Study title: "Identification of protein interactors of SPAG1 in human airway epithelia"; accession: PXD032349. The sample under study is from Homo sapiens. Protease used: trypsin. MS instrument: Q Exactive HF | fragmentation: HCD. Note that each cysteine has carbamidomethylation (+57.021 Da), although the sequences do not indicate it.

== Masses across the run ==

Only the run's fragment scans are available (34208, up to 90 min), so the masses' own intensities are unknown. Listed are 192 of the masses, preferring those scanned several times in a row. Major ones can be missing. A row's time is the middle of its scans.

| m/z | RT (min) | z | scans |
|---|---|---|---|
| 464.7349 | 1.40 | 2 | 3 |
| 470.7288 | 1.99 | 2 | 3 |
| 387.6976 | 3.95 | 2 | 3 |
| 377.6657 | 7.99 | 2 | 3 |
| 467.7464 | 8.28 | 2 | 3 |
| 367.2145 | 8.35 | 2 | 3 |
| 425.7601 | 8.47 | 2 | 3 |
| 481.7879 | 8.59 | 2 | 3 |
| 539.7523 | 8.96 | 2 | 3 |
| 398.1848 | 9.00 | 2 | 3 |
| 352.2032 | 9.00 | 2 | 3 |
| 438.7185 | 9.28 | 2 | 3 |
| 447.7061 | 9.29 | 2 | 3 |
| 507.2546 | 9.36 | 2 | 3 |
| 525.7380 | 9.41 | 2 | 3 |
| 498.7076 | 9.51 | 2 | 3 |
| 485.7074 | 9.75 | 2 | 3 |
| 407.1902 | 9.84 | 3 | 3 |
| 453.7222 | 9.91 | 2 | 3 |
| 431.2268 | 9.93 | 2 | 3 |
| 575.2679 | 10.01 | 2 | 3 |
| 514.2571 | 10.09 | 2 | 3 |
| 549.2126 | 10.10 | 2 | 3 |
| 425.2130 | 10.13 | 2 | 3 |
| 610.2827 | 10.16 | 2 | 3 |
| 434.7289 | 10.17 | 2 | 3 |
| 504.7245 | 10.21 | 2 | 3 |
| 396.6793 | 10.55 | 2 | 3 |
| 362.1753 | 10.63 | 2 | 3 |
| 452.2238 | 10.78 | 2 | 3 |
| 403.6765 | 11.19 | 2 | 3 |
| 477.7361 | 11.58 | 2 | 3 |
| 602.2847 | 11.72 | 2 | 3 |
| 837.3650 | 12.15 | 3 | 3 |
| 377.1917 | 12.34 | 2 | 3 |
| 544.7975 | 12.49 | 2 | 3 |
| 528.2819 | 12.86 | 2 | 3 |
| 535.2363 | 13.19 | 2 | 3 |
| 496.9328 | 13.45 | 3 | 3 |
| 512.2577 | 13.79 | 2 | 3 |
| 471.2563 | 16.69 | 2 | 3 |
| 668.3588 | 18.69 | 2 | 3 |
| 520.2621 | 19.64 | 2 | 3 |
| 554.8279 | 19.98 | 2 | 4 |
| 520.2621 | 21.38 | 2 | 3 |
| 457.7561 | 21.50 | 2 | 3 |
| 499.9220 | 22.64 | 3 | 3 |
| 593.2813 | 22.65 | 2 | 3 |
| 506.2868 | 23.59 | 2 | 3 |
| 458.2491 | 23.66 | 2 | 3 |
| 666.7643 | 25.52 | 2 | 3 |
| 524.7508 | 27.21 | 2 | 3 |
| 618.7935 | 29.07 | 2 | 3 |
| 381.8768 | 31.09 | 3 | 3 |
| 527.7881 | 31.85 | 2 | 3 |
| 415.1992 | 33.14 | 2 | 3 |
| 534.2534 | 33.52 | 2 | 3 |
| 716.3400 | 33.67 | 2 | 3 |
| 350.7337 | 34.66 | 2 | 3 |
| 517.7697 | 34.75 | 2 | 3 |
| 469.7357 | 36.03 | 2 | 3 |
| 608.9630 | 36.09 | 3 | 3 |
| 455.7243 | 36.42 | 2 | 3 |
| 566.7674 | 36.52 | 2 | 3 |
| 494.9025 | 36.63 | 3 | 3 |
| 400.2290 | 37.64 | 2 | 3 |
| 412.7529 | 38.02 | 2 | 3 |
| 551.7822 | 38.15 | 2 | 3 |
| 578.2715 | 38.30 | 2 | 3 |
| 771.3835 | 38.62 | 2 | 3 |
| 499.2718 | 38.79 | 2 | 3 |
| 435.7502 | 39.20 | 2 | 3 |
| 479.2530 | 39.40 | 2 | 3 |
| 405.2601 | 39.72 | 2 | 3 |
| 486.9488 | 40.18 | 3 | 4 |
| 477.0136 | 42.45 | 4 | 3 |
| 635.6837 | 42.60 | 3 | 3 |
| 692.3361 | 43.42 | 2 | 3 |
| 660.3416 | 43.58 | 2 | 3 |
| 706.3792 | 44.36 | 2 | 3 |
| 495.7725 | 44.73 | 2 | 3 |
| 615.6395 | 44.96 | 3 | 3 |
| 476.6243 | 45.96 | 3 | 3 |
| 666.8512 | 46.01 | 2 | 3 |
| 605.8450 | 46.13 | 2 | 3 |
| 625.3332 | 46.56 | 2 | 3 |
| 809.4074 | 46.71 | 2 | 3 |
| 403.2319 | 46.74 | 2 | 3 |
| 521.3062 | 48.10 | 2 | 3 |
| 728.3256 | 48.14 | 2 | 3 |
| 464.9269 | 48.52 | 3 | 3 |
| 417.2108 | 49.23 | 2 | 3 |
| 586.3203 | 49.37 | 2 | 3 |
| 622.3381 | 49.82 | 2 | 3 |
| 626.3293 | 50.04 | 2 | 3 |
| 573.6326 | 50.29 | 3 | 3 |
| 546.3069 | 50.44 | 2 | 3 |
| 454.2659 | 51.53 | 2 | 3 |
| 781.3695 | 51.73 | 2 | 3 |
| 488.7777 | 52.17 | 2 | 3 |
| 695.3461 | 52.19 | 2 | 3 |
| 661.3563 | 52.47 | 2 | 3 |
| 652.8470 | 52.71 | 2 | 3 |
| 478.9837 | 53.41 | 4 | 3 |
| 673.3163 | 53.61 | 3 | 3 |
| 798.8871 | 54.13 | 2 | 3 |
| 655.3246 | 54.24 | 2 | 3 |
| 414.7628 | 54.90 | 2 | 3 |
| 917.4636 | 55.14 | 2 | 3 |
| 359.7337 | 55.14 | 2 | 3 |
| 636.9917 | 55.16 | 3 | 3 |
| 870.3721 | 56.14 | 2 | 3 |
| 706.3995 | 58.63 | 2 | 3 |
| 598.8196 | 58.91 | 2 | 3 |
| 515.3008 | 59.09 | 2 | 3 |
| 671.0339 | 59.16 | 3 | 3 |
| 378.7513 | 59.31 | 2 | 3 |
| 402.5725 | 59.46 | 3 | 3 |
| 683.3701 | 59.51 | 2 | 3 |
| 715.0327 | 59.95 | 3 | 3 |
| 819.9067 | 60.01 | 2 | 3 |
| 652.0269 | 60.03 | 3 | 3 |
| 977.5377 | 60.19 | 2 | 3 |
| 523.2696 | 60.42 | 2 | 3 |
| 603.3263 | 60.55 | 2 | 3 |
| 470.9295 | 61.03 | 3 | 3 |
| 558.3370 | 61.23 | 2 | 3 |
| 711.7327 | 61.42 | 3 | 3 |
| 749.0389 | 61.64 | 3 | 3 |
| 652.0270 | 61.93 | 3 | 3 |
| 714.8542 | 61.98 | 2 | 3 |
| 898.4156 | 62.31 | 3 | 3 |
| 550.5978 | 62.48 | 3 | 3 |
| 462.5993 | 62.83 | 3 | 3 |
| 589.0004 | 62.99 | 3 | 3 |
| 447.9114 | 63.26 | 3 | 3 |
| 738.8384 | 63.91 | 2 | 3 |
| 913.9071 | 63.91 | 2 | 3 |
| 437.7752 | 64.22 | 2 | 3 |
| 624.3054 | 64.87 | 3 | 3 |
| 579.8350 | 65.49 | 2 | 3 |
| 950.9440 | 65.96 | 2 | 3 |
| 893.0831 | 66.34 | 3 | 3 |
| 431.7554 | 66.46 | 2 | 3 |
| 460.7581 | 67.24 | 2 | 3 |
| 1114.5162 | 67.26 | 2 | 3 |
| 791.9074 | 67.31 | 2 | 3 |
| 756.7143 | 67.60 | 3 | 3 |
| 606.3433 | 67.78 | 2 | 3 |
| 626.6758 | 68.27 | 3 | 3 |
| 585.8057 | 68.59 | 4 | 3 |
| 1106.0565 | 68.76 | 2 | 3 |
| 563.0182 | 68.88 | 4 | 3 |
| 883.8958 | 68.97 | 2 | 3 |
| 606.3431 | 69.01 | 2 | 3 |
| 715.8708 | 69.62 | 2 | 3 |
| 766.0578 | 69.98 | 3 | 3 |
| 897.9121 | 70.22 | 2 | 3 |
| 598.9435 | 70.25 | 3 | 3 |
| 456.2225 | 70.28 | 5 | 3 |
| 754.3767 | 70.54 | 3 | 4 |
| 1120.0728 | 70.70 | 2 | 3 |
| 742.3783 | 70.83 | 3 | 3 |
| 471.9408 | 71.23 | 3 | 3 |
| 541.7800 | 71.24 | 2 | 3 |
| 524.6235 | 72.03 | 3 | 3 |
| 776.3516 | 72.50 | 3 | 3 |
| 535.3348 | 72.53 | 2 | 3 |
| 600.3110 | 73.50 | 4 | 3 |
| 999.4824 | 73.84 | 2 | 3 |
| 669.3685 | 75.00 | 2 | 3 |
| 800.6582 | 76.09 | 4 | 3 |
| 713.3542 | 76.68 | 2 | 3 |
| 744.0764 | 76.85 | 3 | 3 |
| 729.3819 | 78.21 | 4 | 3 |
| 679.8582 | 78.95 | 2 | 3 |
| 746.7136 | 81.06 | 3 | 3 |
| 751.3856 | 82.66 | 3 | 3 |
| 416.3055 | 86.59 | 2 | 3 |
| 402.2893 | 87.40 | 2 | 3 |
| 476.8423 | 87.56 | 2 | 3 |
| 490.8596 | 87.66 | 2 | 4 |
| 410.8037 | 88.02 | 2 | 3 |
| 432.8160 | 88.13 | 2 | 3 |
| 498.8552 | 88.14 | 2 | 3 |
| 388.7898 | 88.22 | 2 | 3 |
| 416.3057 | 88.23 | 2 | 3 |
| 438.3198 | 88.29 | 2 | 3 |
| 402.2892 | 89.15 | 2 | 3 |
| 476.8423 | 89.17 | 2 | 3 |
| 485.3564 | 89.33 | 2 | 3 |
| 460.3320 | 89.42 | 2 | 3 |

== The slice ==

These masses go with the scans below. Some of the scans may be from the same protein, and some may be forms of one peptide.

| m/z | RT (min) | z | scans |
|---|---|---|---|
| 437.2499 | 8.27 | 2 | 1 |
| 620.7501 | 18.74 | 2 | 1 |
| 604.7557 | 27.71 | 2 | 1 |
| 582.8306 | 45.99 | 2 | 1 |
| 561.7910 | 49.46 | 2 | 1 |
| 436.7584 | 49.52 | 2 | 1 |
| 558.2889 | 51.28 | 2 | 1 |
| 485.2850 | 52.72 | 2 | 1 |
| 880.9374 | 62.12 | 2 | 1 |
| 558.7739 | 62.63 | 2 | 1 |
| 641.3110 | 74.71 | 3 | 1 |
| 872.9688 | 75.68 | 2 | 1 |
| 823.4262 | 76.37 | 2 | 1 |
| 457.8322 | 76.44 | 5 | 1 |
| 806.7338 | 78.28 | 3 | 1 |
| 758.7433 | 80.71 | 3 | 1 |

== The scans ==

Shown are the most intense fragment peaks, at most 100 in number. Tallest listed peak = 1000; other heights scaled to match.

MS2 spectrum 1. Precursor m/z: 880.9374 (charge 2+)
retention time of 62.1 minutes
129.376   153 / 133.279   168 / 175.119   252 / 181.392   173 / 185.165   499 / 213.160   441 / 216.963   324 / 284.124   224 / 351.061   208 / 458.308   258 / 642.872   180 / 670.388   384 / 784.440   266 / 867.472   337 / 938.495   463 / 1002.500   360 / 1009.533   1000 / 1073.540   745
Ions assigned: y1 175.119 | y4 458.308 | y6 670.388 | y9 1002.500 | y10 1073.540 | b2 213.160 | y8-CH4SO 867.472 | a2 185.165 | internal PDA 284.124
Peptide candidates:
- LVTDCVAAM[Oxidation]NPDAVLR (confidence 0.90)
Source protein: 3'(2'),5'-bisphosphate nucleotidase 1 (BPNT1, O95861)

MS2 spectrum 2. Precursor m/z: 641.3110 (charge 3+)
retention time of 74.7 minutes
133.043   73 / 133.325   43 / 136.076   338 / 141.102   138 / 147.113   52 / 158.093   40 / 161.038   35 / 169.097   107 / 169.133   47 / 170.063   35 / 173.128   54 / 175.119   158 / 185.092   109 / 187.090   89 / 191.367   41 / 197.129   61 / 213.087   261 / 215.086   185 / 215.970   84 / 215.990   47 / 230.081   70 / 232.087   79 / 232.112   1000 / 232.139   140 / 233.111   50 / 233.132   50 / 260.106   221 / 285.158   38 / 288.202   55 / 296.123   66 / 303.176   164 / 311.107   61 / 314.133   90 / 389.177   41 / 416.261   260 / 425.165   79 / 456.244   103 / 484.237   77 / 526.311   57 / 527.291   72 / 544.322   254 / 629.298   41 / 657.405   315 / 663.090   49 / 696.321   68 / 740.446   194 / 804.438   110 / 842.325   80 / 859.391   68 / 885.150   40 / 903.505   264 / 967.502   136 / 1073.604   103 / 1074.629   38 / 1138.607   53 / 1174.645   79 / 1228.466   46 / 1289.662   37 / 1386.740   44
Ions assigned: y1 175.119 | y2 232.139 | y3 303.176 | y4 416.261 | y5 544.322 | y6 657.405 | y7 804.438 | y8 967.502 | b2 260.106 | b8 842.325 | y1-NH3 158.093 | y5-NH3 527.291 | y7-CH4SO 740.446 | y8-CH4SO 903.505 | y10-CH4SO 1073.604 | y13-CH4SO 1386.740 | a1 133.043 | a2 232.112 | internal VP-CO 169.133 | internal PD-CO 185.092 | internal VP 197.129 | internal PD 213.087 | internal PDT-H2O 296.123 | internal YM[Oxidation] 311.107 | internal PDT 314.133 | internal PDPD 425.165 | internal PDTGL 484.237 | immonium Y 136.076
Peptide candidates:
- CVPDPDTGLYM[Oxidation]LQLAGR (confidence 0.99)
Source protein: Epiplakin (EPPK1, P58107)

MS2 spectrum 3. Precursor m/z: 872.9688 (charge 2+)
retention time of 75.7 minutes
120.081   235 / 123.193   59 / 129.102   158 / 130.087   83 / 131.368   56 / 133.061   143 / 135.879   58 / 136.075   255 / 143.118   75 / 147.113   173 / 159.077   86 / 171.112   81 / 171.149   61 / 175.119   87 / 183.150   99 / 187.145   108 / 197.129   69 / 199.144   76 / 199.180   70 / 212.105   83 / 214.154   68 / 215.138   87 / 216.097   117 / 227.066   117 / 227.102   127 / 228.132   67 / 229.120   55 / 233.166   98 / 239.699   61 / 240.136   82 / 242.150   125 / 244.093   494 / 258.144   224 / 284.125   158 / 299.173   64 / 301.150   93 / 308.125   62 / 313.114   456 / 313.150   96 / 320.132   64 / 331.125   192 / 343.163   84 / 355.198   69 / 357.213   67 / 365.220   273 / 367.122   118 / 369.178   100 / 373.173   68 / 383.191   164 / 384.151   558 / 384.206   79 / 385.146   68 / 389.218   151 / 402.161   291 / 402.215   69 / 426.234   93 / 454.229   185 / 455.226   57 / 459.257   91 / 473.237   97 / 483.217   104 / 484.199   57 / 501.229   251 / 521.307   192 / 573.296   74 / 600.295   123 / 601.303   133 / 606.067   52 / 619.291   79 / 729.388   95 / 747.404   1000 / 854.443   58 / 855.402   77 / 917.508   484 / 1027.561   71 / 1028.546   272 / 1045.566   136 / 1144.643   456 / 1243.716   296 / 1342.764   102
Ions assigned: no ion series assigned
Peptide candidates: unassigned

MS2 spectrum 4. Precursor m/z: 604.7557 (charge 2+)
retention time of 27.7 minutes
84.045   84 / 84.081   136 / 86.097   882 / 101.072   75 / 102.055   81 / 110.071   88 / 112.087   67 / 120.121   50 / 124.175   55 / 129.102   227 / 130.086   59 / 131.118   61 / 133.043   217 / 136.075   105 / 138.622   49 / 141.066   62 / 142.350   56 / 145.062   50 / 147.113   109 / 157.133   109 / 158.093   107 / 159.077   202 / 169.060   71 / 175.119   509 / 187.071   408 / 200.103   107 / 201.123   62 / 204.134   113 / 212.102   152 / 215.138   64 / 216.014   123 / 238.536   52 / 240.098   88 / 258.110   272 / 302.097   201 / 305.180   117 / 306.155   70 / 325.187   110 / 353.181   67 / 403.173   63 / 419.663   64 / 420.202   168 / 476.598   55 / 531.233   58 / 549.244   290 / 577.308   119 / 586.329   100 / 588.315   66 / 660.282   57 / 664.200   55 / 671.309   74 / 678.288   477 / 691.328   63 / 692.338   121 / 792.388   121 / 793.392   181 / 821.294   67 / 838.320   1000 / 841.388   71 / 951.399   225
Ions assigned: y1 175.119 | y2 306.155 | y3 420.202 | y4 549.244 | y5 678.288 | y6 838.320 | y6^2 419.663 | y7 951.399 | b2 187.071 | b3 258.110 | y1-NH3 158.093 | y3-NH3 403.173 | y4-H2O 531.233 | y5-H2O 660.282 | y6-NH3 821.294 | b2-H2O 169.060 | b3-H2O 240.098 | b4-H2O 353.181 | a1 102.055 | a2 159.077 | immonium E-H2O 84.045 | immonium L/I 86.097 | immonium R-NH3 112.087 | immonium C(cam) 133.043
Peptide candidates:
- EGALCEENMR (confidence 0.99)
Source protein: Elongation factor 2 (EEF2, P13639)

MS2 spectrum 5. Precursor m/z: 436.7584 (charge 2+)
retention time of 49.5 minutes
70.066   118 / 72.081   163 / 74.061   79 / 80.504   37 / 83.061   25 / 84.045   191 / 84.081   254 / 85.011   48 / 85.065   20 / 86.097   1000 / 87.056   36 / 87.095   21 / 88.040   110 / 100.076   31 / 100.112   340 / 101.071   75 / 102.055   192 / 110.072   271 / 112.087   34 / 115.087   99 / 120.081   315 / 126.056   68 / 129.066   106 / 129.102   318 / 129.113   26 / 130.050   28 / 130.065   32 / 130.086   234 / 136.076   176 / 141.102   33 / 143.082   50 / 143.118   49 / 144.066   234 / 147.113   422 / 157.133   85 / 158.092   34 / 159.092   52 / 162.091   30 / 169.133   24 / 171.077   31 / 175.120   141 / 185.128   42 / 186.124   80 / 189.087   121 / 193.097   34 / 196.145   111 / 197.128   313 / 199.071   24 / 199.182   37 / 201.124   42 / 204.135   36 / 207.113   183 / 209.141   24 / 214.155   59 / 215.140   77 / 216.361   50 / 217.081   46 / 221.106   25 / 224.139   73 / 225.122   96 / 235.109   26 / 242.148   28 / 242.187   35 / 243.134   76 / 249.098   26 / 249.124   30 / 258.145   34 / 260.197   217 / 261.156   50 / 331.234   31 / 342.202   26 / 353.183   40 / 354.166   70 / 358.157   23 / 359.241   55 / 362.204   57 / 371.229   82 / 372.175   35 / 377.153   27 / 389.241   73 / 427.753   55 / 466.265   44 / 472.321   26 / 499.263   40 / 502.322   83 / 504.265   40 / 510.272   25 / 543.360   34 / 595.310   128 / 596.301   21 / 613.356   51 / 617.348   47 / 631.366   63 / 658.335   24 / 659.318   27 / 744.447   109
Ions assigned: y1 147.113 | y2 260.197 | y3 389.241 | y4 502.322 | y5 631.366 | y6 744.447 | b2 242.148 | y1-H2O 129.102 | y1-NH3 130.086 | y2-H2O 242.187 | y3-H2O 371.229 | y5-H2O 613.356 | b2-H2O 224.139 | b2-NH3 225.122 | b3-H2O 353.183 | b3-NH3 354.166 | b4-H2O 466.265 | b5-H2O 595.310 | b5-NH3 596.301 | a1 101.071 | a2 214.155 | precursor-H2O^2 427.753 | internal ELE 372.175 | immonium E-H2O 84.045 | immonium K-NH3 84.081 | immonium L/I 86.097 | immonium E 102.055
Peptide candidates:
- QLELEIK (confidence 0.98)
Source protein: Coronin-2A (CORO2A, Q92828) (or a close relative)

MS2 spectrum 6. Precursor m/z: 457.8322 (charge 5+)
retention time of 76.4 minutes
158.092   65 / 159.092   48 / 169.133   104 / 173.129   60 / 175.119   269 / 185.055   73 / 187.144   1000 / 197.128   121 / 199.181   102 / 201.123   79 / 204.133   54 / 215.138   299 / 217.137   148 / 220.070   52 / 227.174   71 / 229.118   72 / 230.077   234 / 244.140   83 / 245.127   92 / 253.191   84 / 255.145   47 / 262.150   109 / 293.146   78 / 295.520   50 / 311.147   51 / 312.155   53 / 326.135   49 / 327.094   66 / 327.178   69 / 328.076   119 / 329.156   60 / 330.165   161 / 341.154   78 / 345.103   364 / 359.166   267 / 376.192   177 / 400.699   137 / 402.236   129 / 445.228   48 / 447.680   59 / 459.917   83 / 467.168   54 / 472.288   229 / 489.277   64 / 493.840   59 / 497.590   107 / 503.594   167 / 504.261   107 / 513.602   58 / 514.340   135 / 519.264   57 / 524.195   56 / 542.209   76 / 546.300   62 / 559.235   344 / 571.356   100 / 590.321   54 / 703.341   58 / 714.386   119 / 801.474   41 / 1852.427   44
Ions assigned: no ion series assigned
Peptide candidates: no peptide assigned

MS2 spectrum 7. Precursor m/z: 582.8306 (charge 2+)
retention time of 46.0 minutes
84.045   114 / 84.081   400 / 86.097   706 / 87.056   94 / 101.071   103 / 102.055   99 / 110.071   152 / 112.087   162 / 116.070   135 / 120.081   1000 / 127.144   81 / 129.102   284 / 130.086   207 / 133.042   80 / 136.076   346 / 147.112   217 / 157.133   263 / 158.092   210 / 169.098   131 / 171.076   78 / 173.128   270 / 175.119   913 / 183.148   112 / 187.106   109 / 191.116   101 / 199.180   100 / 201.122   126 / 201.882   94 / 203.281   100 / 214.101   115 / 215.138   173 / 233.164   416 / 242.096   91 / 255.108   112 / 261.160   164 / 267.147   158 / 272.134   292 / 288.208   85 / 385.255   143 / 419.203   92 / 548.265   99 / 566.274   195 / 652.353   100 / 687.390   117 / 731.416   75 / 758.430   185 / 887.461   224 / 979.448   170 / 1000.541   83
Ions assigned: y1 175.119 | y2 288.208 | y3 385.255 | b2 215.138 | b6 652.353 | y1-NH3 158.092 | internal PWPGQ 566.274 | immonium Q-NH3 84.045 | immonium L/I 86.097 | immonium Q 101.071 | immonium R-NH3 112.087
Peptide candidates:
- TLPWPGQPIR (confidence 0.98)
Source protein: GREB1-like protein (GREB1L, Q9C091)

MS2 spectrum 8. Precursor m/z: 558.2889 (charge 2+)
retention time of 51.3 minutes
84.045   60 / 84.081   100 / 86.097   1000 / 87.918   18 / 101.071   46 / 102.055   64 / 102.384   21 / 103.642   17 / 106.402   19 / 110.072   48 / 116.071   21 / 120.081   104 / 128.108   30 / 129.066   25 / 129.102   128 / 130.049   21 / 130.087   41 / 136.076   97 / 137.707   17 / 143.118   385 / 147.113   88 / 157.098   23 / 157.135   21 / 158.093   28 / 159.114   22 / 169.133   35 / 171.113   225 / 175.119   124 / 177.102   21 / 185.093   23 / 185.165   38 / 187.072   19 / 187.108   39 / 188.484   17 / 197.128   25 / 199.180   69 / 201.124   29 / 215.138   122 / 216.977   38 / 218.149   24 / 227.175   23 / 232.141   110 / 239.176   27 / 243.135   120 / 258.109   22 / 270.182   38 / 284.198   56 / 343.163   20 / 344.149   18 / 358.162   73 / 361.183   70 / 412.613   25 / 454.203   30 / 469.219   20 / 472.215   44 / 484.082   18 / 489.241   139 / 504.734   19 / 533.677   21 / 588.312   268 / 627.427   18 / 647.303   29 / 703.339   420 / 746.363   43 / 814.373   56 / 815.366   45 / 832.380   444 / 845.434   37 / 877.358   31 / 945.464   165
Ions assigned: y1 175.119 | y2 232.141 | y3 361.183 | y4 489.241 | y5 588.312 | y6 703.339 | y7 832.380 | y8 945.464 | b2 171.113 | b3 284.198 | y1-NH3 158.093 | y4-NH3 472.215 | y6-H2O^2 343.163 | y7-H2O 814.373 | a2 143.118 | internal EG 187.072 | internal LL-CO 199.180 | internal LE-CO 215.138 | internal LL 227.175 | internal LE 243.135 | internal QE 258.109 | internal LED 358.162 | immonium E-H2O 84.045 | immonium L/I 86.097 | immonium Q 101.071 | immonium E 102.055
Peptide candidates:
- GLLEDVQEGR (confidence 0.99)
Source protein: Epiplakin (EPPK1, P58107)

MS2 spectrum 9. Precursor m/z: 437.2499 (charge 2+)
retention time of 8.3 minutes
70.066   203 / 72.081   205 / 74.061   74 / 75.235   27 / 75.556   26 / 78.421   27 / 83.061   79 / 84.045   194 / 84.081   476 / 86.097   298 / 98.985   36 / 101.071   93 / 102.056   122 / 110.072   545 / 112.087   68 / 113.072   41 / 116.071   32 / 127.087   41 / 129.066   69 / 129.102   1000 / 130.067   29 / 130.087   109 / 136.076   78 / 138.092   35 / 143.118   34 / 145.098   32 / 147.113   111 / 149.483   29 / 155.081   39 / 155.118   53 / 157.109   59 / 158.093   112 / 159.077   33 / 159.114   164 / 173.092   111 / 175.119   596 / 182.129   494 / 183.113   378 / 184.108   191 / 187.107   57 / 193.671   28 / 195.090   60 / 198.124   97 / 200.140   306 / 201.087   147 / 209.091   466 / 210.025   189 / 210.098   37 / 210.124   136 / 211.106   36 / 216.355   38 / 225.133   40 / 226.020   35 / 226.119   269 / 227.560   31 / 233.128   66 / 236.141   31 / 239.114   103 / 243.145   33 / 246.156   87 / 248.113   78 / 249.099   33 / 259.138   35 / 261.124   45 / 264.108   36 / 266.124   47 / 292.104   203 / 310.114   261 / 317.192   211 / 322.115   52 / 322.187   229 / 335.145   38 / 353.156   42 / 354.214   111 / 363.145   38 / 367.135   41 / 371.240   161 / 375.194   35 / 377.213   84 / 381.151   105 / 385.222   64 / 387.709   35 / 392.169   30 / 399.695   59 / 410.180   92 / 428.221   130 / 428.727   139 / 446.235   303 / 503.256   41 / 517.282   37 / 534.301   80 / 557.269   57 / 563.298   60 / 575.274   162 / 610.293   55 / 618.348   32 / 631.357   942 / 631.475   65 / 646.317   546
Ions assigned: y1 175.119 | y5 503.256 | y6 631.357 | b3 243.145 | b4 371.240 | y1-H2O 157.109 | y1-NH3 158.093 | y4-NH3^2 195.090 | b3-H2O 225.133 | b3-NH3 226.119 | b4-NH3 354.214 | immonium P 70.066 | immonium K-NH3 84.081 | immonium R-NH3 112.087
Peptide candidates:
- KGGKPGSSR (confidence 0.35)
- NKPYPVR (confidence 0.20)
More than one sequence is compatible with the scan.
Source protein: FERM and PDZ domain-containing protein 3 (FRMPD3, Q5JV73), if the peptide is right
Apparently also in the isolation window: QVAEEAAR/2 at m/z 437.23, with y2 246.156 | y3 317.192 | y4 446.235 | y5 575.274 | y6 646.317

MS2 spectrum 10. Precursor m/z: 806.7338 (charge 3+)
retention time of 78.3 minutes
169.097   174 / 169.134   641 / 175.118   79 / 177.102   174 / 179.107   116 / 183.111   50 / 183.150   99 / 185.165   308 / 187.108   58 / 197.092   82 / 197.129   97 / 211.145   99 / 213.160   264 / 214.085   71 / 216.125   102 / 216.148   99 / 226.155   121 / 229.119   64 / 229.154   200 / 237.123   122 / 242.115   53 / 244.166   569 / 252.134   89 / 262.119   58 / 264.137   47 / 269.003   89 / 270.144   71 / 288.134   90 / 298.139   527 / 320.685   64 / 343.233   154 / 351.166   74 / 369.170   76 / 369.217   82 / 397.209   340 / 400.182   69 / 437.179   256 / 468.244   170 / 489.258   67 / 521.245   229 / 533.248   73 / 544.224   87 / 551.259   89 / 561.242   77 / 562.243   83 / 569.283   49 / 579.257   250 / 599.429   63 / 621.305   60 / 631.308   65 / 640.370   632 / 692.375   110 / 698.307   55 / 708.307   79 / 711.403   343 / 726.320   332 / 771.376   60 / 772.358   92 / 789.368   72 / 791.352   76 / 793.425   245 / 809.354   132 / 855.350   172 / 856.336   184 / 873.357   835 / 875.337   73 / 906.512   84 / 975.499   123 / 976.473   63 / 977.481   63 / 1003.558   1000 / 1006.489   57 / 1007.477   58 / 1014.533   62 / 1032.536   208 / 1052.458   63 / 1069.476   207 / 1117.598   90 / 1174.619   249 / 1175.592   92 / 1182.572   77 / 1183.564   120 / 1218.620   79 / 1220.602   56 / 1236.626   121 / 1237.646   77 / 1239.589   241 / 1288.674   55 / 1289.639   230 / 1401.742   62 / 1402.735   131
Ions assigned: y2 244.166 | y3 343.233 | y6 640.370 | y6^2 320.685 | y7 711.403 | y9 975.499 | y10 1032.536 | y12 1236.626 | b2 270.144 | b5 579.257 | b6 726.320 | b7 873.357 | b7^2 437.179 | b9 1069.476 | b10 1182.572 | b11 1239.589 | y2-H2O 226.155 | y10-H2O 1014.533 | y12-H2O 1218.620 | b2-H2O 252.134 | b5-H2O 561.242 | b6-H2O 708.307 | b7-CH4SO 809.354 | b7-H2O 855.350 | b7-NH3 856.336 | b9-NH3 1052.458 | b11-CH4SO 1175.592 | a5 551.259 | internal GFG 262.119 | internal PAE 298.139 | internal PAEV 397.209
Peptide candidates:
- [Acetyl]-LNDGHFM[Oxidation]PVLGFGTYAPAEVPK (confidence 0.85)
Source protein: Aldo-keto reductase family 1 member C1 (AKR1C1, Q04828) (or a close relative)

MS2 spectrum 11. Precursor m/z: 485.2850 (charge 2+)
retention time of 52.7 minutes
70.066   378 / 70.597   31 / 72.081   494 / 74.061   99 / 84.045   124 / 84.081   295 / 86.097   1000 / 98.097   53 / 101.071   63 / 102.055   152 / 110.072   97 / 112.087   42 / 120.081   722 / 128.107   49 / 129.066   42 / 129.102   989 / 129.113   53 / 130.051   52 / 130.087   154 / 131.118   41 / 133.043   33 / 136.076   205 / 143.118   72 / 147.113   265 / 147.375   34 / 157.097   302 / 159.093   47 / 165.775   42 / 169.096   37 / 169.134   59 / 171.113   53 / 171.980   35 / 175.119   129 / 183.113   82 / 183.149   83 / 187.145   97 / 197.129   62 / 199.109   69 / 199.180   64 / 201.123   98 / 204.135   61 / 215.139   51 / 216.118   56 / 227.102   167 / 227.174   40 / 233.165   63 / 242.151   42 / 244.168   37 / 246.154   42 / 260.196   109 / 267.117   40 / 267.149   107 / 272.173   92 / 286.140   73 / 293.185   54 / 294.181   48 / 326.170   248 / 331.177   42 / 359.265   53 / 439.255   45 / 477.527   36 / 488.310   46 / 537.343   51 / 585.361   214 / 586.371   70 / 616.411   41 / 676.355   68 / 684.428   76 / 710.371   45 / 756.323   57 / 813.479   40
Ions assigned: y1 147.113 | y2 260.196 | y3 359.265 | y4 488.310 | y5 585.361 | y5^2 293.185 | y6 684.428 | y7 813.479 | b2 157.097 | b3 286.140 | b7 710.371 | y1-NH3 130.087 | a2 129.102 | internal VP-CO 169.134 | internal VP 197.129 | internal PE-CO 199.109 | internal PE 227.102 | internal EVP 326.170 | internal PEVI 439.255 | immonium P 70.066 | immonium V 72.081 | immonium E-H2O 84.045 | immonium K-NH3 84.081 | immonium L/I 86.097 | immonium E 102.055
Peptide candidates:
- GVEVPEVIK (confidence 0.99)
Source protein: Dual oxidase 1 (DUOX1, Q9NRD9)

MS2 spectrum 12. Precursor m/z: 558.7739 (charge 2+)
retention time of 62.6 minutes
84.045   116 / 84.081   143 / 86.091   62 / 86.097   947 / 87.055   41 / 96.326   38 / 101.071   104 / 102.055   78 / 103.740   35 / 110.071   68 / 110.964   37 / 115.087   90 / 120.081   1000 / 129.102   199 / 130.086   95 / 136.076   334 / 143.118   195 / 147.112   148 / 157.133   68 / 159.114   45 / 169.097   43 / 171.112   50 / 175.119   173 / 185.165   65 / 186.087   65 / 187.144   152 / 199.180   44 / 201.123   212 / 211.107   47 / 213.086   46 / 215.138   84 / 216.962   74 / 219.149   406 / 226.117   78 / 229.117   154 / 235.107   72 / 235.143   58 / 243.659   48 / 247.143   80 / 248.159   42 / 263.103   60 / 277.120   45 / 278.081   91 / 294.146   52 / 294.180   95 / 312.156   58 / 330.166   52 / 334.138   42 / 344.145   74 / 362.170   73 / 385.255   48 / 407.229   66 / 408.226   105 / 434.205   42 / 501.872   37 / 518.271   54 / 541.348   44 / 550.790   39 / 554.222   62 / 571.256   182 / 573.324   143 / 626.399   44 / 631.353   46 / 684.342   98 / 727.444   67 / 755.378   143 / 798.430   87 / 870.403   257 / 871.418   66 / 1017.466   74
Ions assigned: y1 147.112 | y2 294.180 | y3 408.226 | y4 571.256 | y5 684.342 | y6 755.378 | y7 870.403 | y8 1017.466 | b2 247.143 | b3 362.170 | y1-H2O 129.102 | y1-NH3 130.086 | y4-NH3 554.222 | a2 219.149 | internal FD-CO 235.107 | internal FD 263.103 | internal IM[Dioxidation] 277.120 | internal M[Dioxidation]N 278.081 | internal FDA 334.138 | immonium K-NH3 84.081 | immonium L/I 86.097 | immonium N 87.055 | immonium F 120.081
Peptide candidates:
- VFDAIM[Dioxidation]NFK (confidence 0.90)
Source protein: Elongation factor 2 (EEF2, P13639)

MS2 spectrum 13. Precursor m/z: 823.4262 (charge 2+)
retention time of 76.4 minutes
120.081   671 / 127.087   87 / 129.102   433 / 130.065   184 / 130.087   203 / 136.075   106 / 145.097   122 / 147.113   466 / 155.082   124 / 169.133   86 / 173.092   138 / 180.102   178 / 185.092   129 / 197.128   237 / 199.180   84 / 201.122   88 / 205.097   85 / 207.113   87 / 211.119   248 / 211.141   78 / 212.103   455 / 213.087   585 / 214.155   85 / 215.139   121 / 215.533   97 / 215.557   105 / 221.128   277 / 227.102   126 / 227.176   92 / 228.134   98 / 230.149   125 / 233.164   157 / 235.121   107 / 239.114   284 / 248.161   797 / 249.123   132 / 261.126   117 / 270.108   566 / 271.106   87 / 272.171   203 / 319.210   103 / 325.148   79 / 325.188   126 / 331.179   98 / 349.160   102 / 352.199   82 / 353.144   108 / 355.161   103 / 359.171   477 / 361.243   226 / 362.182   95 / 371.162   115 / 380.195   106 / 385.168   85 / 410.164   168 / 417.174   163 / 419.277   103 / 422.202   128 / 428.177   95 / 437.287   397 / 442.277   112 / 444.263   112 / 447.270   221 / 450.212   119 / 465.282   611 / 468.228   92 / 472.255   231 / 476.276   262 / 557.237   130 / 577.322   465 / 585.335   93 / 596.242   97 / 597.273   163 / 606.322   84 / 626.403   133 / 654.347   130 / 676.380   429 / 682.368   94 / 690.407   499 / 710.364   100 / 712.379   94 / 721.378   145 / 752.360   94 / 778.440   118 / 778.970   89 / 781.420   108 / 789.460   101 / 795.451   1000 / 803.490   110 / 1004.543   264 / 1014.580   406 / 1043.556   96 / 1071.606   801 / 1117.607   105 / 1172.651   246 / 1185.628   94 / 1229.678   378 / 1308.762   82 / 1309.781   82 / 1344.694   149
Ions assigned: y1 147.113 | y2 248.161 | y3 361.243 | y4 476.276 | y5 577.322 | y6 690.407 | y7 803.490 | y9 1014.580 | y10 1071.606 | y11 1172.651 | y12 1229.678 | y13 1344.694 | y14^2 721.378 | b2 205.097 | b4 417.174 | y1-H2O 129.102 | y1-NH3 130.087 | y2-H2O 230.149 | y14-H2O^2 712.379 | b6-H2O 557.237 | internal GPD 270.108 | internal PNI 325.188 | internal PDGTG 428.177 | internal PNILTD 654.347 | immonium F 120.081
Peptide candidates:
- FGPDGTGPNILTDITK (confidence 0.99)
Source protein: Elongation factor 2 (EEF2, P13639)

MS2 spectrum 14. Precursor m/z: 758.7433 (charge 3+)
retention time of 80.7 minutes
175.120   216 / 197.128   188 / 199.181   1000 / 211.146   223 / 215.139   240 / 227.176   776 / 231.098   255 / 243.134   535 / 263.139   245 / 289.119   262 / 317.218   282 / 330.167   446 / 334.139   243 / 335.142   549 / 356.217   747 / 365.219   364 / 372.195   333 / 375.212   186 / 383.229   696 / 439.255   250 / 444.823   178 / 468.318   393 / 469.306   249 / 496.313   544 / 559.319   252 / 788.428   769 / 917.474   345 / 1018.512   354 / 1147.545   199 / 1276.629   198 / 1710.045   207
Ions assigned: y3 317.218 | y5 559.319 | y7 788.428 | y8 917.474 | y9 1018.512 | y10 1147.545 | b2 227.176 | b3 356.217 | b4 469.306 | a2 199.181 | internal IT-H2O 197.128 | internal IT 215.139 | internal ET 231.098 | internal LE 243.134
Peptide candidates:
- LLEIITTTIEETETQNQGIK (confidence 0.90)
Source protein: Epiplakin (EPPK1, P58107)

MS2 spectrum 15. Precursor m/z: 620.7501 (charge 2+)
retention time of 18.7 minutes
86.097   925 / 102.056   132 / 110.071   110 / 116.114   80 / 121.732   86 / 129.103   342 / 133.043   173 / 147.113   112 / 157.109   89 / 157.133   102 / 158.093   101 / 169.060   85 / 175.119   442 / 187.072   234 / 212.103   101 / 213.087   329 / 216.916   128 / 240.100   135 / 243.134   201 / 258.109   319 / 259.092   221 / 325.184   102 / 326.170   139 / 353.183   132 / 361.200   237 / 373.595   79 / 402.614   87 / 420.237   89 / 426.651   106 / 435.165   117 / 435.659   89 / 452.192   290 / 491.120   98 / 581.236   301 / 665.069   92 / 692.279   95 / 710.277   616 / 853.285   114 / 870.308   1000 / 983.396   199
Relative to scan 4, the neutral mass is about 31.99 Da heavier. Recurring here: that scan's b2, b3 and y1. Moved by the same mass, divided by the ion's charge: that scan's y3 to 452.192, y4 to 581.236, y5 to 710.277, y6 to 870.308, y6^2 to 435.659.
Ions assigned: y1 175.119 | y3 452.192 | y4 581.236 | y5 710.277 | y6 870.308 | y6^2 435.659 | y7 983.396 | b2 187.072 | b3 258.109 | y1-H2O 157.109 | y1-NH3 158.093 | y3-NH3 435.165 | y6-NH3 853.285 | y6-H2O^2 426.651 | b2-H2O 169.060 | b3-H2O 240.100 | b4-H2O 353.183 | a1 102.056 | internal EE 259.092 | immonium L/I 86.097 | immonium C(cam) 133.043
Peptide candidates:
- EGALCEENM[Dioxidation]R (confidence 0.85)
Source protein: Elongation factor 2 (EEF2, P13639)

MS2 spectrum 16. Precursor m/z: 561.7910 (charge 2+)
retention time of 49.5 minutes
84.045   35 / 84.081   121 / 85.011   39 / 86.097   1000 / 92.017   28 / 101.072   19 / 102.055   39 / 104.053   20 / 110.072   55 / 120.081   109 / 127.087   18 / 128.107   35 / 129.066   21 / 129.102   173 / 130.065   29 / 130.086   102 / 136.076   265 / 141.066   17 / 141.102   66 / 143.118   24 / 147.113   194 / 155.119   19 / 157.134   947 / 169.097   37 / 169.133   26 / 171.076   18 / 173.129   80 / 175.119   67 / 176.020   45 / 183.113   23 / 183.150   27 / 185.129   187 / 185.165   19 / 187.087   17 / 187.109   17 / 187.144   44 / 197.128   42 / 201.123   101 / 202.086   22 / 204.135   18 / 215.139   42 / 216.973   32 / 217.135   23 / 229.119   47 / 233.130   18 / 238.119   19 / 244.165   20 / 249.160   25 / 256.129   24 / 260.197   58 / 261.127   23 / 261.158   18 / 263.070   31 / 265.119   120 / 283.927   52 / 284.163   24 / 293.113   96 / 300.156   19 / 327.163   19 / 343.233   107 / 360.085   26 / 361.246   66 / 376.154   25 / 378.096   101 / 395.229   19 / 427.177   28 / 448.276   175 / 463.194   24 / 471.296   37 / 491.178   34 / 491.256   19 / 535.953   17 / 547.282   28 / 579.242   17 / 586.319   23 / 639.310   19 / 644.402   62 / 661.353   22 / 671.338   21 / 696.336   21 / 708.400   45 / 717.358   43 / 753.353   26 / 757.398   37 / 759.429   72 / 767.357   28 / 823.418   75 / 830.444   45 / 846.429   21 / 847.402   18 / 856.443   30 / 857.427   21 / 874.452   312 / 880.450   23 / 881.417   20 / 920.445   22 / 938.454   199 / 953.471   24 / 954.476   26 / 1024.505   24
Ions assigned: y1 147.113 | y2 260.197 | y3 361.246 | y4 448.276 | y6 708.400 | y7 823.418 | y8 938.454 | b2 185.129 | b3 300.156 | y1-H2O 129.102 | y1-NH3 130.086 | y3-H2O 343.233 | y6-CH4SO 644.402 | y7-CH4SO 759.429 | y8-CH4SO 874.452 | y8-H2O 920.445 | a2 157.134 | internal IS-CO 173.129 | internal IS-H2O 183.113 | internal TL-CO 187.144 | internal TL-H2O 197.128 | internal IS 201.123 | internal TL 215.139 | internal LD 229.119 | internal M[Oxidation]I-CO 233.130 | internal M[Oxidation]I 261.127 | internal DM[Oxidation] 263.070 | internal DM[Oxidation]I 376.154 | internal DDM[Oxidation] 378.096 | internal LDDM[Oxidation] 491.178 | immonium K-NH3 84.081 | immonium L/I 86.097 | immonium M 104.053
Peptide candidates:
- ALDDM[Oxidation]ISTLK (confidence 0.99)
Source protein: T-complex protein 1 subunit gamma (CCT3, P49368)

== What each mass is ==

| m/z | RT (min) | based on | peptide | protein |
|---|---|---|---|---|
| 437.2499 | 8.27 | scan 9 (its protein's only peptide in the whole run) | KGGKPGSSR (only a guess) | FRMPD3, if the peptide is right (rests on one peptide) |
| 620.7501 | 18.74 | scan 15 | EGALCEENM[Dioxidation]R | EEF2 |
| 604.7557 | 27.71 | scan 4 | EGALCEENMR | EEF2 |
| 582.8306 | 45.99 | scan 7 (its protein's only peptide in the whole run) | TLPWPGQPIR | GREB1L (rests on one peptide) |
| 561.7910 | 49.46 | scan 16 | ALDDM[Oxidation]ISTLK | CCT3 |
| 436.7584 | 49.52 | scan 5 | QLELEIK | CORO2A (or a close relative) |
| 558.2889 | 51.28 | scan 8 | GLLEDVQEGR | EPPK1 |
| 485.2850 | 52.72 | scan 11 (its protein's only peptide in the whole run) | GVEVPEVIK | DUOX1 (rests on one peptide) |
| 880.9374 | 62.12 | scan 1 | LVTDCVAAM[Oxidation]NPDAVLR | BPNT1 |
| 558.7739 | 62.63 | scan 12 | VFDAIM[Dioxidation]NFK | EEF2 |
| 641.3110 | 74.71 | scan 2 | CVPDPDTGLYM[Oxidation]LQLAGR | EPPK1 |
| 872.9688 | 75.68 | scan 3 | unknown | - |
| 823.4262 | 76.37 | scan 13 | FGPDGTGPNILTDITK | EEF2 |
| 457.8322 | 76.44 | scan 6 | unknown | - |
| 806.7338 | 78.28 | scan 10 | [Acetyl]-LNDGHFM[Oxidation]PVLGFGTYAPAEVPK | AKR1C1 (or a close relative) |
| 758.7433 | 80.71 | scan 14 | LLEIITTTIEETETQNQGIK | EPPK1 |

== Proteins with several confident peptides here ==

- Scans 2, 8 and 14: 3 peptides of Epiplakin (EPPK1, P58107). These scans cover residues 1160-1169, 1827-1846 and 2404-2420 of its 5088 residues.
- Scans 4, 12, 13 and 15: 3 peptides of Elongation factor 2 (EEF2, P13639). These scans cover residues 300-308, 652-667 and 689-698 of its 858 residues.